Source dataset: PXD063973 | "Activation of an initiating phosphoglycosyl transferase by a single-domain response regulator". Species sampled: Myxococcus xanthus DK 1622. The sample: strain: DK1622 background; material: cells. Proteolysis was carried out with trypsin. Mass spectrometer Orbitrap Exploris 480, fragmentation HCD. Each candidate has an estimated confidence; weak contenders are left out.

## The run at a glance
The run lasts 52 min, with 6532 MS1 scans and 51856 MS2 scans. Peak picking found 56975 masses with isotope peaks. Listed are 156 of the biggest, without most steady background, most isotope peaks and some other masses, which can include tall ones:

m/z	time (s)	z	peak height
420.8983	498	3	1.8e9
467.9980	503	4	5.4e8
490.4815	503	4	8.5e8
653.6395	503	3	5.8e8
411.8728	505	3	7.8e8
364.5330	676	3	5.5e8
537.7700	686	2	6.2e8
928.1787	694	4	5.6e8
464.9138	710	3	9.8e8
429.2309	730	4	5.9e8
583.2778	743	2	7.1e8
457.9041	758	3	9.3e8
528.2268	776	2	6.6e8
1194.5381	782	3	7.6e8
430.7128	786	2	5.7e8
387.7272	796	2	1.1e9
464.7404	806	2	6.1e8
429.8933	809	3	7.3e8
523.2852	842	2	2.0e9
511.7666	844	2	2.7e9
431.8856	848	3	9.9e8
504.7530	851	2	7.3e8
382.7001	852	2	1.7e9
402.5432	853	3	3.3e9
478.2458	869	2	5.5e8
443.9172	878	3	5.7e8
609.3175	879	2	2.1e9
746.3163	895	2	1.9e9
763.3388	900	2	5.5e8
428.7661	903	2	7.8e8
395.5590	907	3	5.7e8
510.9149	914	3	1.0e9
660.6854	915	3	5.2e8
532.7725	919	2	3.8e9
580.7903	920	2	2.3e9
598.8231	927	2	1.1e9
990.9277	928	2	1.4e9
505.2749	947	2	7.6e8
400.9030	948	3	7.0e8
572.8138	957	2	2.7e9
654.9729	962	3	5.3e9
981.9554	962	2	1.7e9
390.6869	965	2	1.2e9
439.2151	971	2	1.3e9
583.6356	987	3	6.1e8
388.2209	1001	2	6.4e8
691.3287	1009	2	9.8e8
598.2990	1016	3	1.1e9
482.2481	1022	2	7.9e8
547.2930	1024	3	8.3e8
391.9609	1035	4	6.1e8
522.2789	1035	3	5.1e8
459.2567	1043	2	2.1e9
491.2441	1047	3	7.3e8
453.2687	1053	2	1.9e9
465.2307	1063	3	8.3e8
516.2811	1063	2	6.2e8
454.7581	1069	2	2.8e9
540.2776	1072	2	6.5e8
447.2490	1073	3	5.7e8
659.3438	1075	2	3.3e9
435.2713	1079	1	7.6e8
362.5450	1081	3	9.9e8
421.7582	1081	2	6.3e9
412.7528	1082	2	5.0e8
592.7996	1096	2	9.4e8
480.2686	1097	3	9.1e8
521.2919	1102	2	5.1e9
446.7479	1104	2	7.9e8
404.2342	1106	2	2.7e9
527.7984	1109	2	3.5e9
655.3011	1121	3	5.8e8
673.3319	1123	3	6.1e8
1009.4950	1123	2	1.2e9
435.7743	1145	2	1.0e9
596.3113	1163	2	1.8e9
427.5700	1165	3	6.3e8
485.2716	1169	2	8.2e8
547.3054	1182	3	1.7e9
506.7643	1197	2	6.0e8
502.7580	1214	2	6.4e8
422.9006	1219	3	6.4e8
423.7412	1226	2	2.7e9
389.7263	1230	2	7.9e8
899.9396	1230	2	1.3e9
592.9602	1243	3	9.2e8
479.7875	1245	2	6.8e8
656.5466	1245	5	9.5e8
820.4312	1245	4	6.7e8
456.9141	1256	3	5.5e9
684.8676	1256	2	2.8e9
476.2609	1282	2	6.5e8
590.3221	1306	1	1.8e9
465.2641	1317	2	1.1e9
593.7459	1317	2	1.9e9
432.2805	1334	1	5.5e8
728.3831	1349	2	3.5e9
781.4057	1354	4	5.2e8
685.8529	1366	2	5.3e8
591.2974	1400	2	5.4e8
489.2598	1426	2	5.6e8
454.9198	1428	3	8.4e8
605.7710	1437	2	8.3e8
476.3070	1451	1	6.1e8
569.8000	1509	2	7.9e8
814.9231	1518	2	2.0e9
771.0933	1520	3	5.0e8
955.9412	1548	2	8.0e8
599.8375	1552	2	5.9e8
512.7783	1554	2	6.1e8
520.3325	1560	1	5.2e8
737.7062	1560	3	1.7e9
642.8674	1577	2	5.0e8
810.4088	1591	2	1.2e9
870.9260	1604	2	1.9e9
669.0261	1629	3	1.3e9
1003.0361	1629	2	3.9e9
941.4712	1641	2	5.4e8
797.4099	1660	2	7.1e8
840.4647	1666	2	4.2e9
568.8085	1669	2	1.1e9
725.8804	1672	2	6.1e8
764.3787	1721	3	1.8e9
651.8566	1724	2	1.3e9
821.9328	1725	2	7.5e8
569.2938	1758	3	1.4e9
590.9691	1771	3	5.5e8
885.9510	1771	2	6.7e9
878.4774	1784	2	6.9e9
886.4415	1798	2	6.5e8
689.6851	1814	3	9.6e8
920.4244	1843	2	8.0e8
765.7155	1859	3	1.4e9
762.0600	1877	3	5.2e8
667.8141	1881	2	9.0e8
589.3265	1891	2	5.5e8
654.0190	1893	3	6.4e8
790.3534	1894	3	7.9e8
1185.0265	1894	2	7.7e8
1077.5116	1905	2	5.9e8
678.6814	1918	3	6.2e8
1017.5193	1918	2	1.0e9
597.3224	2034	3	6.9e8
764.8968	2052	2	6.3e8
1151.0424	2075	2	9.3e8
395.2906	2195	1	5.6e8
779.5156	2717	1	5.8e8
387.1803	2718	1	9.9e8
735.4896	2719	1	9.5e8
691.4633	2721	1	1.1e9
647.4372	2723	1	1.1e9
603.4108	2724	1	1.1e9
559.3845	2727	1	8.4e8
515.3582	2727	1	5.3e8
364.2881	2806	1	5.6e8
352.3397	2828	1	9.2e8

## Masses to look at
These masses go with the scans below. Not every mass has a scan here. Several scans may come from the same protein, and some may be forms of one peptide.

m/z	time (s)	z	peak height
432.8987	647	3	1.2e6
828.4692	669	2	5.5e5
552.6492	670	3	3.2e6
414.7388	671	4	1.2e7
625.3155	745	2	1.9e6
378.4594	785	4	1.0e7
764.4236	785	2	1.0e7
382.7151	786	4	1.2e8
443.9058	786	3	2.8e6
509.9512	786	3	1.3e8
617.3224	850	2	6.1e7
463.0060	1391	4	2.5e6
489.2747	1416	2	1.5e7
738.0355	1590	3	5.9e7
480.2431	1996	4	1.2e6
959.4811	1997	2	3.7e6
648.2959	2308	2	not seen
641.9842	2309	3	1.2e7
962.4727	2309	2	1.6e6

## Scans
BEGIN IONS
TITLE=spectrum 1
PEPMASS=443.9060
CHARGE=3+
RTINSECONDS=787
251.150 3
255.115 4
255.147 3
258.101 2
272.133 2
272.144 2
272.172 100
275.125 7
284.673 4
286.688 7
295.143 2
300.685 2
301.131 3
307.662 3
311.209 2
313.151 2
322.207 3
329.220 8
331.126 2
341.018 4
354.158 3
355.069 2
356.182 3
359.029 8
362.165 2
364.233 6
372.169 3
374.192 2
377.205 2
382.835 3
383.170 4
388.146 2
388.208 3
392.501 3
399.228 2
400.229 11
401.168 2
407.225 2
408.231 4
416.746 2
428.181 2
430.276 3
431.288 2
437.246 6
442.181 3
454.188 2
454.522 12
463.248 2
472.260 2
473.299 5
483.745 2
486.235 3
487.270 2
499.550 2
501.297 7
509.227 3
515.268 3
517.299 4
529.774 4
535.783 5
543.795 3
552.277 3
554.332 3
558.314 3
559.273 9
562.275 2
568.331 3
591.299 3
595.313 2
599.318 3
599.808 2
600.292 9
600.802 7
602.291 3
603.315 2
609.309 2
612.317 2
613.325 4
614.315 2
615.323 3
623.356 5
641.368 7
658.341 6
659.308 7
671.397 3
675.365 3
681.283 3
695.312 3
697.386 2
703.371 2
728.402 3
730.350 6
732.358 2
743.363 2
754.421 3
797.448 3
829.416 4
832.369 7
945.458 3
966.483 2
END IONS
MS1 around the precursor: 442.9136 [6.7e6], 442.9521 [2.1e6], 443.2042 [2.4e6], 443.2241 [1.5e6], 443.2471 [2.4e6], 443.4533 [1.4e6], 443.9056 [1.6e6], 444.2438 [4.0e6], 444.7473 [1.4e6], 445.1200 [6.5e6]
Peak identities: y2 +PR at 272.172, y5 +SQD at 602.291, y6 +G at 659.308, y7 +A at 730.350, y8 +V at 829.416, y9 +H at 966.483, y9 2+ at 483.745, y10 2+ +H at 552.277, b3 +LLH at 364.233, b4 +H at 501.297, b4 2+ at 251.150, b5 2+ +V at 300.685, b6 +A at 671.397, b8 2+ +GS at 408.231, b9 2+ +Q at 472.260, b10 2+ +D at 529.774, y2-NH3 at 255.147, y11-H2O 2+ at 599.808, y11-NH3 2+ at 600.292, b8-H2O at 797.448, b8-H2O 2+ at 399.228, b9-H2O 2+ at 463.248, a4 at 473.299, internal SQD at 331.126, internal HHV at 374.192, internal GSQD at 388.146, internal LHH at 388.208, internal SQDP at 428.181
Proposed peptide: LLHHVAGSQDPR
Certainty: very strong
Also possible: none close
Source protein: Conserved domain protein (MXAN_3291, Q1D783)

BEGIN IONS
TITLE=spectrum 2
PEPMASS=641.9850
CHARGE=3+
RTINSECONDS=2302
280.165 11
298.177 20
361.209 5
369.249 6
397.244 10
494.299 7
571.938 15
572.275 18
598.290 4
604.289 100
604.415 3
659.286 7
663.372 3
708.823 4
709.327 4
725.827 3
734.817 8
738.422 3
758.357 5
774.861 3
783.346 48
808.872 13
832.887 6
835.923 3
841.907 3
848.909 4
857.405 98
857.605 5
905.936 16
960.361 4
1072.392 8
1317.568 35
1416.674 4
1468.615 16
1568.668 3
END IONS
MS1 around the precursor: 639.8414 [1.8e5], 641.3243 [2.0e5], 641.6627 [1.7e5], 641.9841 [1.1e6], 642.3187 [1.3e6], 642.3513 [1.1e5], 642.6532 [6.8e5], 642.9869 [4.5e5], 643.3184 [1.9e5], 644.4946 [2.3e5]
Peak identities: y3 +DVK at 361.209, y8 at 960.361, y11 +PFL at 1317.568, y11 2+ at 659.286, y12 2+ +V at 708.823, y13 2+ +V at 758.357, y14 2+ +T at 808.872, y15 2+ +P at 857.405, y15 3+ at 571.938, y16 2+ +P at 905.936, y16 3+ at 604.289, internal PTV-H2O at 280.165, internal PTV at 298.177, internal PTVV at 397.244, internal PPTVV at 494.299, y15 3+ M+1 at 572.275, y12 2+ M+1 at 709.327
Proposed peptide: IPPTVVPFLEDMSDDVK and a sodium ion in place of a proton (+21.982 Da), position not fixed by the fragments
Certainty: strong
Also possible: none close
Source protein: Conserved domain protein (MXAN_3291, Q1D783)

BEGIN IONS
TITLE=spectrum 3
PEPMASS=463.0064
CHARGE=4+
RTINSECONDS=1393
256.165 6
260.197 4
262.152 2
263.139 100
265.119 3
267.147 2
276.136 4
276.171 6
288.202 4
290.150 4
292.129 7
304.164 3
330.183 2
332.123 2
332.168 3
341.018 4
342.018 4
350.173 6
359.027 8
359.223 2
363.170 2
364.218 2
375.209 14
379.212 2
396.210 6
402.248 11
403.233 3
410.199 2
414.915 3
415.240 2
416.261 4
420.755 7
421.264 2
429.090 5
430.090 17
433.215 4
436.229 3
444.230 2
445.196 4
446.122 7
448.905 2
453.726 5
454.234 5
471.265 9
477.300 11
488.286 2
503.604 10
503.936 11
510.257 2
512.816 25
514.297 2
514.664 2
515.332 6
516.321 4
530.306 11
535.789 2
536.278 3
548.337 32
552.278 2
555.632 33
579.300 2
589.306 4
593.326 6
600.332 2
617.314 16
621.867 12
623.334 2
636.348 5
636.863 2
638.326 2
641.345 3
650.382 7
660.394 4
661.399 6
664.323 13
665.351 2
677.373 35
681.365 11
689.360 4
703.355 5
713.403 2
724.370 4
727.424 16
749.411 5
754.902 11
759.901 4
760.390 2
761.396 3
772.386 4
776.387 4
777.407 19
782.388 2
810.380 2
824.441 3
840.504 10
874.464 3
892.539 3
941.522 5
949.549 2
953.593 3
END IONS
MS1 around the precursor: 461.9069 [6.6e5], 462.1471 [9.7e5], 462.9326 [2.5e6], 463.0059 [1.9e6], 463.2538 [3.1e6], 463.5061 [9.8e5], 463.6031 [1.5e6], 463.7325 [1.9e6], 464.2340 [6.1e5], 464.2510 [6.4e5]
Peak identities: y2 +LK at 260.197, y8 at 941.522, y8 2+ at 471.265, y9 2+ +E at 535.789, y10 2+ +Y at 617.314, y12 2+ +FK at 754.902, y12 3+ at 503.604, y14 3+ +GV at 555.632, y15 3+ +L at 593.326, b5 at 488.286, b12 2+ at 681.365, y14-NH3 2+ at 824.441, y12 3+ M+1 at 503.936
Proposed peptide: ALGVFKYEPAREPMLK
Certainty: very strong
Also possible: none close
Source protein: Conserved domain protein (MXAN_3291, Q1D783)
Probable second peptide in the scan: SGFAALIGRPNVGK/3 at m/z 462.93, with b3 at 292.129, y5 at 514.297, y7 at 727.424, y8 at 840.504, y9 at 953.593

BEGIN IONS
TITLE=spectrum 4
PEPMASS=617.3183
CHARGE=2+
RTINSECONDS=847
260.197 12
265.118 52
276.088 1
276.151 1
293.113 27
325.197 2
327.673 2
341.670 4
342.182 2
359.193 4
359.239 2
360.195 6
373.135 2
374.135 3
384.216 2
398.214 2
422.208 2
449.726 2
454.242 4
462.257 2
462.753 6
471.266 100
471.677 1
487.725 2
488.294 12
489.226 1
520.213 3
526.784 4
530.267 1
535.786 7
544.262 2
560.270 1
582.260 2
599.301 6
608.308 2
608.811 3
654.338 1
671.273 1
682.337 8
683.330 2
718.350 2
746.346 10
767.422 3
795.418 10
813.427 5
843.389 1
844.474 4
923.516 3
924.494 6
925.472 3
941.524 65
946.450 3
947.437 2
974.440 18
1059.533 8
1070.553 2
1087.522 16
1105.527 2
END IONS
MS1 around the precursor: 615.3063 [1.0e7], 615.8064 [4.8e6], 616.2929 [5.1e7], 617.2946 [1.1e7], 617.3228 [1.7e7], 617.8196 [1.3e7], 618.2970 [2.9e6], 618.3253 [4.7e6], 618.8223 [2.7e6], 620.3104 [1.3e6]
Compared with scan 3, the neutral mass is about 615.37 Da lighter. The peaks in common include scan 3's y2, y8, y8 2+ and y9 2+.
Peak identities: y2 +LK at 260.197, y4 +PM at 488.294, y7 +ARE at 844.474, y8 +P at 941.524, y8 2+ at 471.266, y9 2+ +E at 535.786, b2 +YE at 293.113, b6 at 746.346, b7 2+ +P at 422.208, b8 +M at 974.440, b8 2+ at 487.725, b9 +L at 1087.522, b9 2+ at 544.262, y8-H2O at 923.516, y8-NH3 at 924.494, y8-H2O 2+ at 462.257, y8-NH3 2+ at 462.753, y9-H2O 2+ at 526.784, a2 at 265.118, a6 at 718.350, a8 at 946.450, a9 at 1059.533, precursor-H2O 2+ at 608.308, precursor-NH3 2+ at 608.811, internal PAR at 325.197, internal PML at 342.182, internal EPAR at 454.242, internal PAREPM at 682.337
Proposed peptide: YEPAREPMLK
Certainty: very strong
Also possible: none close
Source protein: Conserved domain protein (MXAN_3291, Q1D783)

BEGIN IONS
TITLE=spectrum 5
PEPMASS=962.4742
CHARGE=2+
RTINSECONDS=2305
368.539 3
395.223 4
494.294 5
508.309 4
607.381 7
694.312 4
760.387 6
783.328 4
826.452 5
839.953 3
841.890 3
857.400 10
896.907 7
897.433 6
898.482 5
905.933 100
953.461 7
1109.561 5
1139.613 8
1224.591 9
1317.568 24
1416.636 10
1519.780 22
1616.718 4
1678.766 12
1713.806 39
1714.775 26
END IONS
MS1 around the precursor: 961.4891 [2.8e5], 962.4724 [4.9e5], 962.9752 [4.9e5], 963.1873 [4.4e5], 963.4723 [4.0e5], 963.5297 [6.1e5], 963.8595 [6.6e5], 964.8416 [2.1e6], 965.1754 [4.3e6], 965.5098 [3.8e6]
Peak identities: y6 at 694.312, y11 at 1317.568, y12 +V at 1416.636, y15 +PTV at 1713.806, y15 2+ at 857.400, y16 2+ +P at 905.933, b5 at 508.309, b6 +V at 607.381, b15 at 1678.766, precursor-H2O 2+ at 953.461
Proposed peptide: IPPTVVPFLEDMSDDVK plus a sodium ion in place of a proton (+21.982 Da), site not determined
Certainty: weak
Also possible: none close
Source protein: Conserved domain protein (MXAN_3291, Q1D783), if the peptide is right

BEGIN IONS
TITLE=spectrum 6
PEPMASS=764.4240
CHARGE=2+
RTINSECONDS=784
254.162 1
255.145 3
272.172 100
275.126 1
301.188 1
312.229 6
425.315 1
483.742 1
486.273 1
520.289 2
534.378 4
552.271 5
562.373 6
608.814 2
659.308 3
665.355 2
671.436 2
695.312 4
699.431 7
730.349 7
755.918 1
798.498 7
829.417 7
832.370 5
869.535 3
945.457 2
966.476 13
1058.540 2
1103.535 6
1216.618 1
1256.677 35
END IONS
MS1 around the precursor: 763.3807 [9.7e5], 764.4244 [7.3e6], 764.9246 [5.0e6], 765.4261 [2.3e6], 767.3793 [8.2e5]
Relative to scan 1, this peptide measures about 198.14 Da heavier. The two peak together, so the shorter may have broken off the longer in the ion source. The peaks in common include that scan's y2, y6, y7, y8, y9, y9 2+ and y10 2+. Shifted by that mass: scan 1's b3 to 562.373 (b5 here), b4 to 699.431 (b6 here), b6 to 869.535 (b8 here).
Peak identities: y2 +PR at 272.172, y6 at 659.308, y7 +A at 730.349, y8 +V at 829.417, y9 +H at 966.476, y9 2+ at 483.742, y10 +H at 1103.535, y10 2+ at 552.271, y11 +L at 1216.618, y11 2+ at 608.814, y12 2+ +L at 665.355, b3 +VVL at 312.229, b4 +L at 425.315, b5 +H at 562.373, b6 +H at 699.431, b7 +V at 798.498, b8 +A at 869.535, b12 at 1256.677, y2-H2O at 254.162, y2-NH3 at 255.145, a5 at 534.378, a6 at 671.436, precursor-NH3 2+ at 755.918, internal HH at 275.126
Proposed peptide: VVLLHHVAGSQDPR
Certainty: very strong
Also possible: none close
Source protein: Conserved domain protein (MXAN_3291, Q1D783)

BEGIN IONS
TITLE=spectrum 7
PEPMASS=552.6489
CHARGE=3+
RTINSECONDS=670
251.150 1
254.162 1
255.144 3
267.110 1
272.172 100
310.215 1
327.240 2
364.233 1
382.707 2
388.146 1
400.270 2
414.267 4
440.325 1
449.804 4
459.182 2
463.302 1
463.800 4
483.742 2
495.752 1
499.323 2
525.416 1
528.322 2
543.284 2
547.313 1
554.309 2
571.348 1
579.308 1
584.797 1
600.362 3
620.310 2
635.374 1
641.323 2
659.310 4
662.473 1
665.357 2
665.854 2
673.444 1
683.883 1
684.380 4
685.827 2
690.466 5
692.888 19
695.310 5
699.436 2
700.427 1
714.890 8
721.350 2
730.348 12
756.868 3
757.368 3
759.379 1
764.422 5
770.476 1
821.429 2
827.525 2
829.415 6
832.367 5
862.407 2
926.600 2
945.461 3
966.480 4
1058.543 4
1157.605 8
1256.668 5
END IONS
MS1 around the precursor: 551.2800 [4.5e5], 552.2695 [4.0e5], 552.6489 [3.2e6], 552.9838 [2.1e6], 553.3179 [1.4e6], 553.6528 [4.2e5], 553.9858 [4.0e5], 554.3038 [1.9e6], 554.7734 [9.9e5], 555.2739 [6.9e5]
Relative to scan 6, the neutral mass is about 128.09 Da heavier. The peaks in common include that scan's y2, y6, y7, y8, y9, y9 2+ and y12 2+. Shifted by that mass: that scan's b3 to 440.325 (b4 here), b5 to 690.466 (b6 here), b6 to 827.525 (b7 here), b7 to 926.600 (b8 here).
Peak identities: y2 +PR at 272.172, y6 at 659.310, y7 +A at 730.348, y8 +V at 829.415, y9 +H at 966.480, y9 2+ at 483.742, y12 2+ +LLH at 665.357, y13 2+ +V at 714.890, y14 2+ +V at 764.422, b3 +KVV at 327.240, b4 +L at 440.325, b6 +LH at 690.466, b7 +H at 827.525, b7 2+ at 414.267, b8 +V at 926.600, b8 2+ at 463.800, b9 2+ +A at 499.323, b11 2+ +GS at 571.348, b12 2+ +Q at 635.374, b13 2+ +D at 692.888, y2-H2O at 254.162, y2-NH3 at 255.144, b3-NH3 at 310.215, b6-NH3 at 673.444, b13-H2O 2+ at 683.883, b13-NH3 2+ at 684.380, a6 at 662.473, internal LH at 251.150, internal LLH at 364.233, internal GSQD at 388.146, internal VLLH at 463.302, y12 2+ M+1 at 665.854
Proposed peptide: KVVLLHHVAGSQDPR
Certainty: very strong
Also possible: none close
Source protein: Conserved domain protein (MXAN_3291, Q1D783)

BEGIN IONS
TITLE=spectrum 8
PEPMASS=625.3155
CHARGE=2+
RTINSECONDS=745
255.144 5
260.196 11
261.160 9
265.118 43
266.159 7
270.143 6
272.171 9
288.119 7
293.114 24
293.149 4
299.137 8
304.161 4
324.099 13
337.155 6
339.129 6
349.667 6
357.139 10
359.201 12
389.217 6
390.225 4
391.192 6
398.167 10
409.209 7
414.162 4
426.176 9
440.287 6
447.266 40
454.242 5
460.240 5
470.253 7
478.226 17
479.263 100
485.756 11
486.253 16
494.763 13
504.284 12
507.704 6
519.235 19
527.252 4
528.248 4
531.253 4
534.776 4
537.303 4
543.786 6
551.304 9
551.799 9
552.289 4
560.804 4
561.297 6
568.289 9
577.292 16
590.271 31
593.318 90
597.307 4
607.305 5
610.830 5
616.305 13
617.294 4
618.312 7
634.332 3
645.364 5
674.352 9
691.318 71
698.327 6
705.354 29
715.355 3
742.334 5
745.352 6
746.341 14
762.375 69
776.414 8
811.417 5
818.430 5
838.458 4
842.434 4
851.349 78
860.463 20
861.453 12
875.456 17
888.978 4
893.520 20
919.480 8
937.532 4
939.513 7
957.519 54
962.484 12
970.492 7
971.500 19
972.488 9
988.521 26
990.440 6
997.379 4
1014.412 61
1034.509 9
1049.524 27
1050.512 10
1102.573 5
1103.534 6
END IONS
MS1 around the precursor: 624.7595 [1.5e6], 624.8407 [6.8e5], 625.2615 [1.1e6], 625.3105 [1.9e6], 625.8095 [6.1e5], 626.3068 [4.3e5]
Relative to scan 4, this peptide measures about 15.99 Da heavier. Recurring here: that scan's b2, b6 and y2. Shifted by that mass: that scan's b8 to 990.440, b9 to 1103.534, y4 to 504.284, y7 to 860.463, y8 to 957.519.
Peak identities: y2 +LK at 260.196, y4 +PM(+15.99) at 504.284, y7 +ARE at 860.463, y8 +P at 957.519, y8 2+ at 479.263, y9 2+ +E at 543.786, b2 +YE at 293.114, b5 +PAR at 617.294, b6 +E at 746.341, b8 +PM(+15.99) at 990.440, b9 +L at 1103.534, y4-CH4SO at 440.287, y8-CH4SO at 893.520, y8-H2O at 939.513, y8-CH4SO 2+ at 447.266, y8-H2O 2+ at 470.253, y9-H2O 2+ at 534.776, a2 at 265.118, precursor-CH4SO 2+ at 593.318, precursor-H2O 2+ at 616.305, internal EPAR at 454.242, internal PAREPM(+15.99) at 698.327
Proposed peptide: YEPAREPM(+15.99)LK
Certainty: very strong
Also possible: none close
Source protein: Conserved domain protein (MXAN_3291, Q1D783)
Probable second peptide in the scan: NTDTLSGGETVR/2 at m/z 625.31, with y5 at 561.297, y7 at 705.354, y9 at 919.480, y10 at 1034.509

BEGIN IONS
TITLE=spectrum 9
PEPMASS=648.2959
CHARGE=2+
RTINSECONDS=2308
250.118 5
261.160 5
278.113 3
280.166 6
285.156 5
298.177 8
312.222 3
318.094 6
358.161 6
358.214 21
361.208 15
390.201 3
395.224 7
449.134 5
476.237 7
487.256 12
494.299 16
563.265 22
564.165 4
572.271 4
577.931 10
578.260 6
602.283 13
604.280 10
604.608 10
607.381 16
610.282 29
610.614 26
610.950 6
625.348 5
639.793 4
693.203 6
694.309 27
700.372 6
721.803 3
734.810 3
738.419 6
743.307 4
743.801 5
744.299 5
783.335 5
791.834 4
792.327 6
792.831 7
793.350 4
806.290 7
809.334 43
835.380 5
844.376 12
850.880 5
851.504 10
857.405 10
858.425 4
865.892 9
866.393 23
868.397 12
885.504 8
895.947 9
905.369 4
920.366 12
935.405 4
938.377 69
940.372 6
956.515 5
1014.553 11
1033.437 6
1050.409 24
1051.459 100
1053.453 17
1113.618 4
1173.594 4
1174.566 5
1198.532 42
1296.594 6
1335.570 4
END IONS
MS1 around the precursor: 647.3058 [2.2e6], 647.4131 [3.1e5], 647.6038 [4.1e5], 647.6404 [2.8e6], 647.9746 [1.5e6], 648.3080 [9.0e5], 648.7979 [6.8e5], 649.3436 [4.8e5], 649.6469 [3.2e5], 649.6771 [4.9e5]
Peak identities: y3 +DVK at 361.208, y4 +D at 476.237, y5 +S at 563.265, y6 +M at 694.309, y7 +D at 809.334, y8 +E at 938.377, y9 +L at 1051.459, y10 +F at 1198.532, b3 +PFL at 358.214, b4 +E at 487.256, b5 +D at 602.283, b9 at 1050.409, y8-H2O at 920.366, internal FL at 261.160, internal SDD at 318.094, internal LED at 358.161, internal FLE at 390.201, internal DMSD at 449.134
Proposed peptide: PFLEDMSDDVK
Certainty: very strong
Also possible: none close
Source protein: Conserved domain protein (MXAN_3291, Q1D783)

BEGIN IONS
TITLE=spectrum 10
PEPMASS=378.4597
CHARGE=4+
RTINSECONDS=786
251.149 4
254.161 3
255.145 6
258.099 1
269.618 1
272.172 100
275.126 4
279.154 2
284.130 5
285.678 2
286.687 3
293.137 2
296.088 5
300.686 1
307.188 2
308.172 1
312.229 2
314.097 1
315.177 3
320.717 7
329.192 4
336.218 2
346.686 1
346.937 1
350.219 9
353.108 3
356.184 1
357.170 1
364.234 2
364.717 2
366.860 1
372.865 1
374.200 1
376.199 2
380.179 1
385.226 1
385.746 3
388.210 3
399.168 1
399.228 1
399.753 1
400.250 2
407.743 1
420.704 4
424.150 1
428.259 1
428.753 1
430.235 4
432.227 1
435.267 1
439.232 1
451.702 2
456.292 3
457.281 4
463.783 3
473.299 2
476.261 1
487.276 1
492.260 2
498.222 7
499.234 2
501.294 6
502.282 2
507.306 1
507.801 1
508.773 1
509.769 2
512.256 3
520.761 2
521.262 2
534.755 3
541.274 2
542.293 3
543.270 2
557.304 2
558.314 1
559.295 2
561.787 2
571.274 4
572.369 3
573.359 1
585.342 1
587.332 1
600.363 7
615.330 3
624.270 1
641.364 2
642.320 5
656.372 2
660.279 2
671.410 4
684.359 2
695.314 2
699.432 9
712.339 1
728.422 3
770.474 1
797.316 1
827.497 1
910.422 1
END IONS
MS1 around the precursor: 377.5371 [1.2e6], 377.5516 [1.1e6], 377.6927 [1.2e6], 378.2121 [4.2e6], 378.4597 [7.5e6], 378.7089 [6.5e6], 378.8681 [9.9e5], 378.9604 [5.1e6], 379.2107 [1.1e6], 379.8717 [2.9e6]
Peak identities: y2 +PR at 272.172, y5 2+ +SQ(-17.03)D at 293.137, y7 2+ +AG at 357.170, b3 +VVL at 312.229, b6 +LHH at 699.432, b6 2+ at 350.219, b7 2+ +V at 399.753, b8 2+ +A at 435.267, b9 2+ +G at 463.783, b10 2+ +S at 507.306, y2-H2O at 254.161, y2-NH3 at 255.145, y5-H2O 2+ at 284.130, y6-H2O at 624.270, y7-H2O at 695.314, y10-H2O 2+ at 534.755, precursor-NH3 4+ at 374.200, internal LH at 251.149, internal HH at 275.126, internal SQ(-17.03)D-H2O at 296.088, internal HVA at 308.172, internal SQ(-17.03)D at 314.097, internal LLH at 364.234, internal LHH at 388.210, internal LHHV at 487.276, internal LLHH at 501.294
Proposed peptide: VVLLHHVAGSQ(-17.03)DPR
Certainty: very weak
Also possible: none close
Source protein: Conserved domain protein (MXAN_3291, Q1D783), if the peptide is right

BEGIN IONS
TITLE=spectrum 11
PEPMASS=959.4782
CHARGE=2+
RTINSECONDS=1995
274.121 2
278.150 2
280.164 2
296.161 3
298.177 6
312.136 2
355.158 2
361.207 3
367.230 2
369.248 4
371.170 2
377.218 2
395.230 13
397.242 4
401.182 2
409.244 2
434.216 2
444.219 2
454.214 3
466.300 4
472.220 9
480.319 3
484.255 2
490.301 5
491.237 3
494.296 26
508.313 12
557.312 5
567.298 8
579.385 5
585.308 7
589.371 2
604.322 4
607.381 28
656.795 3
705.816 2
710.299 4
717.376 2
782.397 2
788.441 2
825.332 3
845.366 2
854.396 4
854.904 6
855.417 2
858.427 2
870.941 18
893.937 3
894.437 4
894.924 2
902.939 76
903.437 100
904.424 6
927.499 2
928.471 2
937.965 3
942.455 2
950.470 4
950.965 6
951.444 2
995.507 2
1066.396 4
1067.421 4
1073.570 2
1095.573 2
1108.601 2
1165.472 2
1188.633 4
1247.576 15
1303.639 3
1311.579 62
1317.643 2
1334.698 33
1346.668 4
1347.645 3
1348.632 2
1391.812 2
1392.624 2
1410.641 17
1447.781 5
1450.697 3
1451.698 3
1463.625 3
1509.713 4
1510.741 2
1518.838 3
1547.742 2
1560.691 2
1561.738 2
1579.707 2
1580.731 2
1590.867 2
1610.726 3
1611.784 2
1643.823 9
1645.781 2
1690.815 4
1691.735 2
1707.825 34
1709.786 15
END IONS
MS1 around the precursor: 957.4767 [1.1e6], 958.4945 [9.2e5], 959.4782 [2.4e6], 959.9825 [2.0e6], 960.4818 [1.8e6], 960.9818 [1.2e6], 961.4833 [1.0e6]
Against scan 2, the neutral mass is about 5.99 Da lighter. The peaks in common include that scan's y3. Shifted by that mass, divided by the ion's charge: scan 2's y11 to 1311.579, y12 2+ to 705.816, y15 2+ to 854.396, y16 2+ to 902.939.
Peak identities: y3 +DVK at 361.207, y6 +M(+15.99)SD at 710.299, y7 +D at 825.332, y11 at 1311.579, y12 +V at 1410.641, y12 2+ at 705.816, y13 +V at 1509.713, y15 +PT at 1707.825, y15 2+ at 854.396, y16 2+ +P at 902.939, b4 at 409.244, b5 +V at 508.313, b6 +V at 607.381, y11-CH4SO at 1247.576, y12-H2O at 1392.624, y15-CH4SO at 1643.823, y16-CH4SO 2+ at 870.941, y16-H2O 2+ at 893.937, y16-NH3 2+ at 894.437, b5-H2O at 490.301, b6-H2O at 589.371, a5 at 480.319, a6 at 579.385, precursor-H2O 2+ at 950.470, precursor-NH3 2+ at 950.965, internal PPT-H2O at 278.150, internal PTV-H2O at 280.164, internal PPT at 296.161, internal PTV at 298.177, internal PPTV at 395.230, internal PTVV at 397.242, internal PPTVV at 494.296, y15 2+ M+1 at 854.904, y16 2+ M+1 at 903.437
Proposed peptide: IPPTVVPFLEDM(+15.99)SDDVK
Certainty: very strong
Also possible: none close
Source protein: Conserved domain protein (MXAN_3291, Q1D783)

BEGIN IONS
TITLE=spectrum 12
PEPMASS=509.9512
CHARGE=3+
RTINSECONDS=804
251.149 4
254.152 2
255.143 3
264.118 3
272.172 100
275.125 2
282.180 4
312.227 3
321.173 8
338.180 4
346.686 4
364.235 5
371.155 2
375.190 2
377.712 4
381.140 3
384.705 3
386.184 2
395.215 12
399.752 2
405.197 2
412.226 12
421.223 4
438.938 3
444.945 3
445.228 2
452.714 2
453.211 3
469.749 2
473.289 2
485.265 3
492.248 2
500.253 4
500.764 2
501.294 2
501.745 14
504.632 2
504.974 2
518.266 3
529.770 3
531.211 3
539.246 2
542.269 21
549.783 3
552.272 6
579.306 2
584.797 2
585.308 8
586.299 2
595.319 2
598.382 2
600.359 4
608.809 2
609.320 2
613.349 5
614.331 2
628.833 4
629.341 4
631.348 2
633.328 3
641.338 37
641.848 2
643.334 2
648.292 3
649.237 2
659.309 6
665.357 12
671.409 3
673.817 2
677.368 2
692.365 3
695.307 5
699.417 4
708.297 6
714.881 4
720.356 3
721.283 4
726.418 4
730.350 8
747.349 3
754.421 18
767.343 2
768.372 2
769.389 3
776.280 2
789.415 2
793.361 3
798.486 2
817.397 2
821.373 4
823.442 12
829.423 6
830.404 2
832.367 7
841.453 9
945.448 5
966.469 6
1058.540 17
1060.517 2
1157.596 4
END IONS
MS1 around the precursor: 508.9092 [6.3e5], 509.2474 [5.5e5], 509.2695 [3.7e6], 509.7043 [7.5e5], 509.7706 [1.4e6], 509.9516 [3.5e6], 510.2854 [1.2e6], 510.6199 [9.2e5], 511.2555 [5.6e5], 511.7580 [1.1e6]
Same neutral mass as scan 6, at another charge and at about the same time. Recurring here: scan 6's y2, y6, y7, y8, y9, y10 2+, y11 2+ and y12 2+.
Peak identities: y2 +PR at 272.172, y6 at 659.309, y7 +A at 730.350, y8 +V at 829.423, y9 +H at 966.469, y10 2+ +H at 552.272, y11 2+ +L at 608.809, y12 2+ +L at 665.357, y13 2+ +V at 714.881, b3 +VVL at 312.227, b6 +LHH at 699.417, b7 +V at 798.486, b7 2+ at 399.752, b12 2+ at 628.833, b13 2+ +P at 677.368, y2-NH3 at 255.143, internal LLH at 364.235, internal HHVA at 445.228, internal LLHH at 501.294
Proposed peptide: VVLLHHVAGSQDPR
Certainty: very strong
Also possible: none close
Source protein: Conserved domain protein (MXAN_3291, Q1D783)

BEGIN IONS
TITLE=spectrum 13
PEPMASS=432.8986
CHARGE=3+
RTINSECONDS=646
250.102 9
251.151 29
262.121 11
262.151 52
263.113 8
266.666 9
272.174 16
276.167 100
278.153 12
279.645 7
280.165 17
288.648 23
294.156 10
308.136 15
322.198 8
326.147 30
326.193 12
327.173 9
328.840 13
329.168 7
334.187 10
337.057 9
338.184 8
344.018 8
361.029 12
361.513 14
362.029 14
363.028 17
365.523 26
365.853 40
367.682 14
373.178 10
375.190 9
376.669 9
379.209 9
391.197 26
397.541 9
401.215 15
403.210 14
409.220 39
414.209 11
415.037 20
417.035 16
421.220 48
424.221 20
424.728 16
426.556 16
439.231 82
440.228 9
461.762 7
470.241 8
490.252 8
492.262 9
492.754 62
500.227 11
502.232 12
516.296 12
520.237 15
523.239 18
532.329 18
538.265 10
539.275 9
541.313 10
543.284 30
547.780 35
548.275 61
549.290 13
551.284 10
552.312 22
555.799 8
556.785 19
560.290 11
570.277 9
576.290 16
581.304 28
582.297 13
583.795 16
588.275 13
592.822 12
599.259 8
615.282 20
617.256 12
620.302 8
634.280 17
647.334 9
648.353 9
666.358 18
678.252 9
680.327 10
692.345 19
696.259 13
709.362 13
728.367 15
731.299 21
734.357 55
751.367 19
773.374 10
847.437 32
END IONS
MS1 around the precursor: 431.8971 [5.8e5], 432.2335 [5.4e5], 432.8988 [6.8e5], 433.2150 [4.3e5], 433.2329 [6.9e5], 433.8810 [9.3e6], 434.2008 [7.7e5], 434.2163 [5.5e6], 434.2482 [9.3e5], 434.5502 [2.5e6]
Peak identities: y2 +TR at 276.167, y3 +Y at 439.231, y4 +H at 576.290, y4 2+ at 288.648, y5 +A at 647.334, y6 +S at 734.357, y6 2+ at 367.682, y7 +L at 847.437, y7 2+ at 424.221, y8 2+ +H at 492.754, y8 3+ at 328.840, y9 2+ +Q at 556.785, y10 3+ +L at 409.220, y3-H2O at 421.220, y4-H2O 2+ at 279.645, y9-H2O 2+ at 547.780, y9-NH3 2+ at 548.275, internal HLS at 338.184, internal LQH at 379.209
Proposed peptide: ALQHLSAHYTR
Certainty: very strong
Also possible: none close
Source protein: Conserved domain protein (MXAN_3291, Q1D783)

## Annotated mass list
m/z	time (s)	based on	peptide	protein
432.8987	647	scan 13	ALQHLSAHYTR	Conserved domain protein (Q1D783)
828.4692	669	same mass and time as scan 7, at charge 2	KVVLLHHVAGSQDPR	Conserved domain protein (Q1D783)
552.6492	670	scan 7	KVVLLHHVAGSQDPR	Conserved domain protein (Q1D783)
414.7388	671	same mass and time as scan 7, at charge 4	KVVLLHHVAGSQDPR	Conserved domain protein (Q1D783)
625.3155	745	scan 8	YEPAREPM(+15.99)LK	Conserved domain protein (Q1D783)
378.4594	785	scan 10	VVLLHHVAGSQ(-17.03)DPR (only a guess)	Conserved domain protein (Q1D783), if the peptide is right
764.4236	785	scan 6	VVLLHHVAGSQDPR	Conserved domain protein (Q1D783)
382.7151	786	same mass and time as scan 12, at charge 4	VVLLHHVAGSQDPR	Conserved domain protein (Q1D783)
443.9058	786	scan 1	LLHHVAGSQDPR	Conserved domain protein (Q1D783)
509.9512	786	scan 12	VVLLHHVAGSQDPR	Conserved domain protein (Q1D783)
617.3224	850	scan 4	YEPAREPMLK	Conserved domain protein (Q1D783)
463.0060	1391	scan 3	ALGVFKYEPAREPMLK	Conserved domain protein (Q1D783)
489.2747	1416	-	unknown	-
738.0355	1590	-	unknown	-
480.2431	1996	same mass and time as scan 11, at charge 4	IPPTVVPFLEDM(+15.99)SDDVK	Conserved domain protein (Q1D783)
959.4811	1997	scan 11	IPPTVVPFLEDM(+15.99)SDDVK	Conserved domain protein (Q1D783)
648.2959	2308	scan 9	PFLEDMSDDVK	Conserved domain protein (Q1D783)
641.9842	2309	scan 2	IPPTVVPFLEDMSDDVK plus a sodium ion in place of a proton (+21.982 Da), site not determined	Conserved domain protein (Q1D783)
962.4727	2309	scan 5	IPPTVVPFLEDMSDDVK with a sodium ion in place of a proton (+21.982 Da) (unlocalised) (only a guess)	Conserved domain protein (Q1D783), if the peptide is right

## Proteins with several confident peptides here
- Scans 1, 2, 3, 4, 6, 7, 8, 9, 11, 12 and 13: 8 peptides of Conserved domain protein (MXAN_3291, Q1D783). These scans cover residues 123-133, 138-169 and 175-190 of its 243 residues. Scans 5 and 10 may belong here too.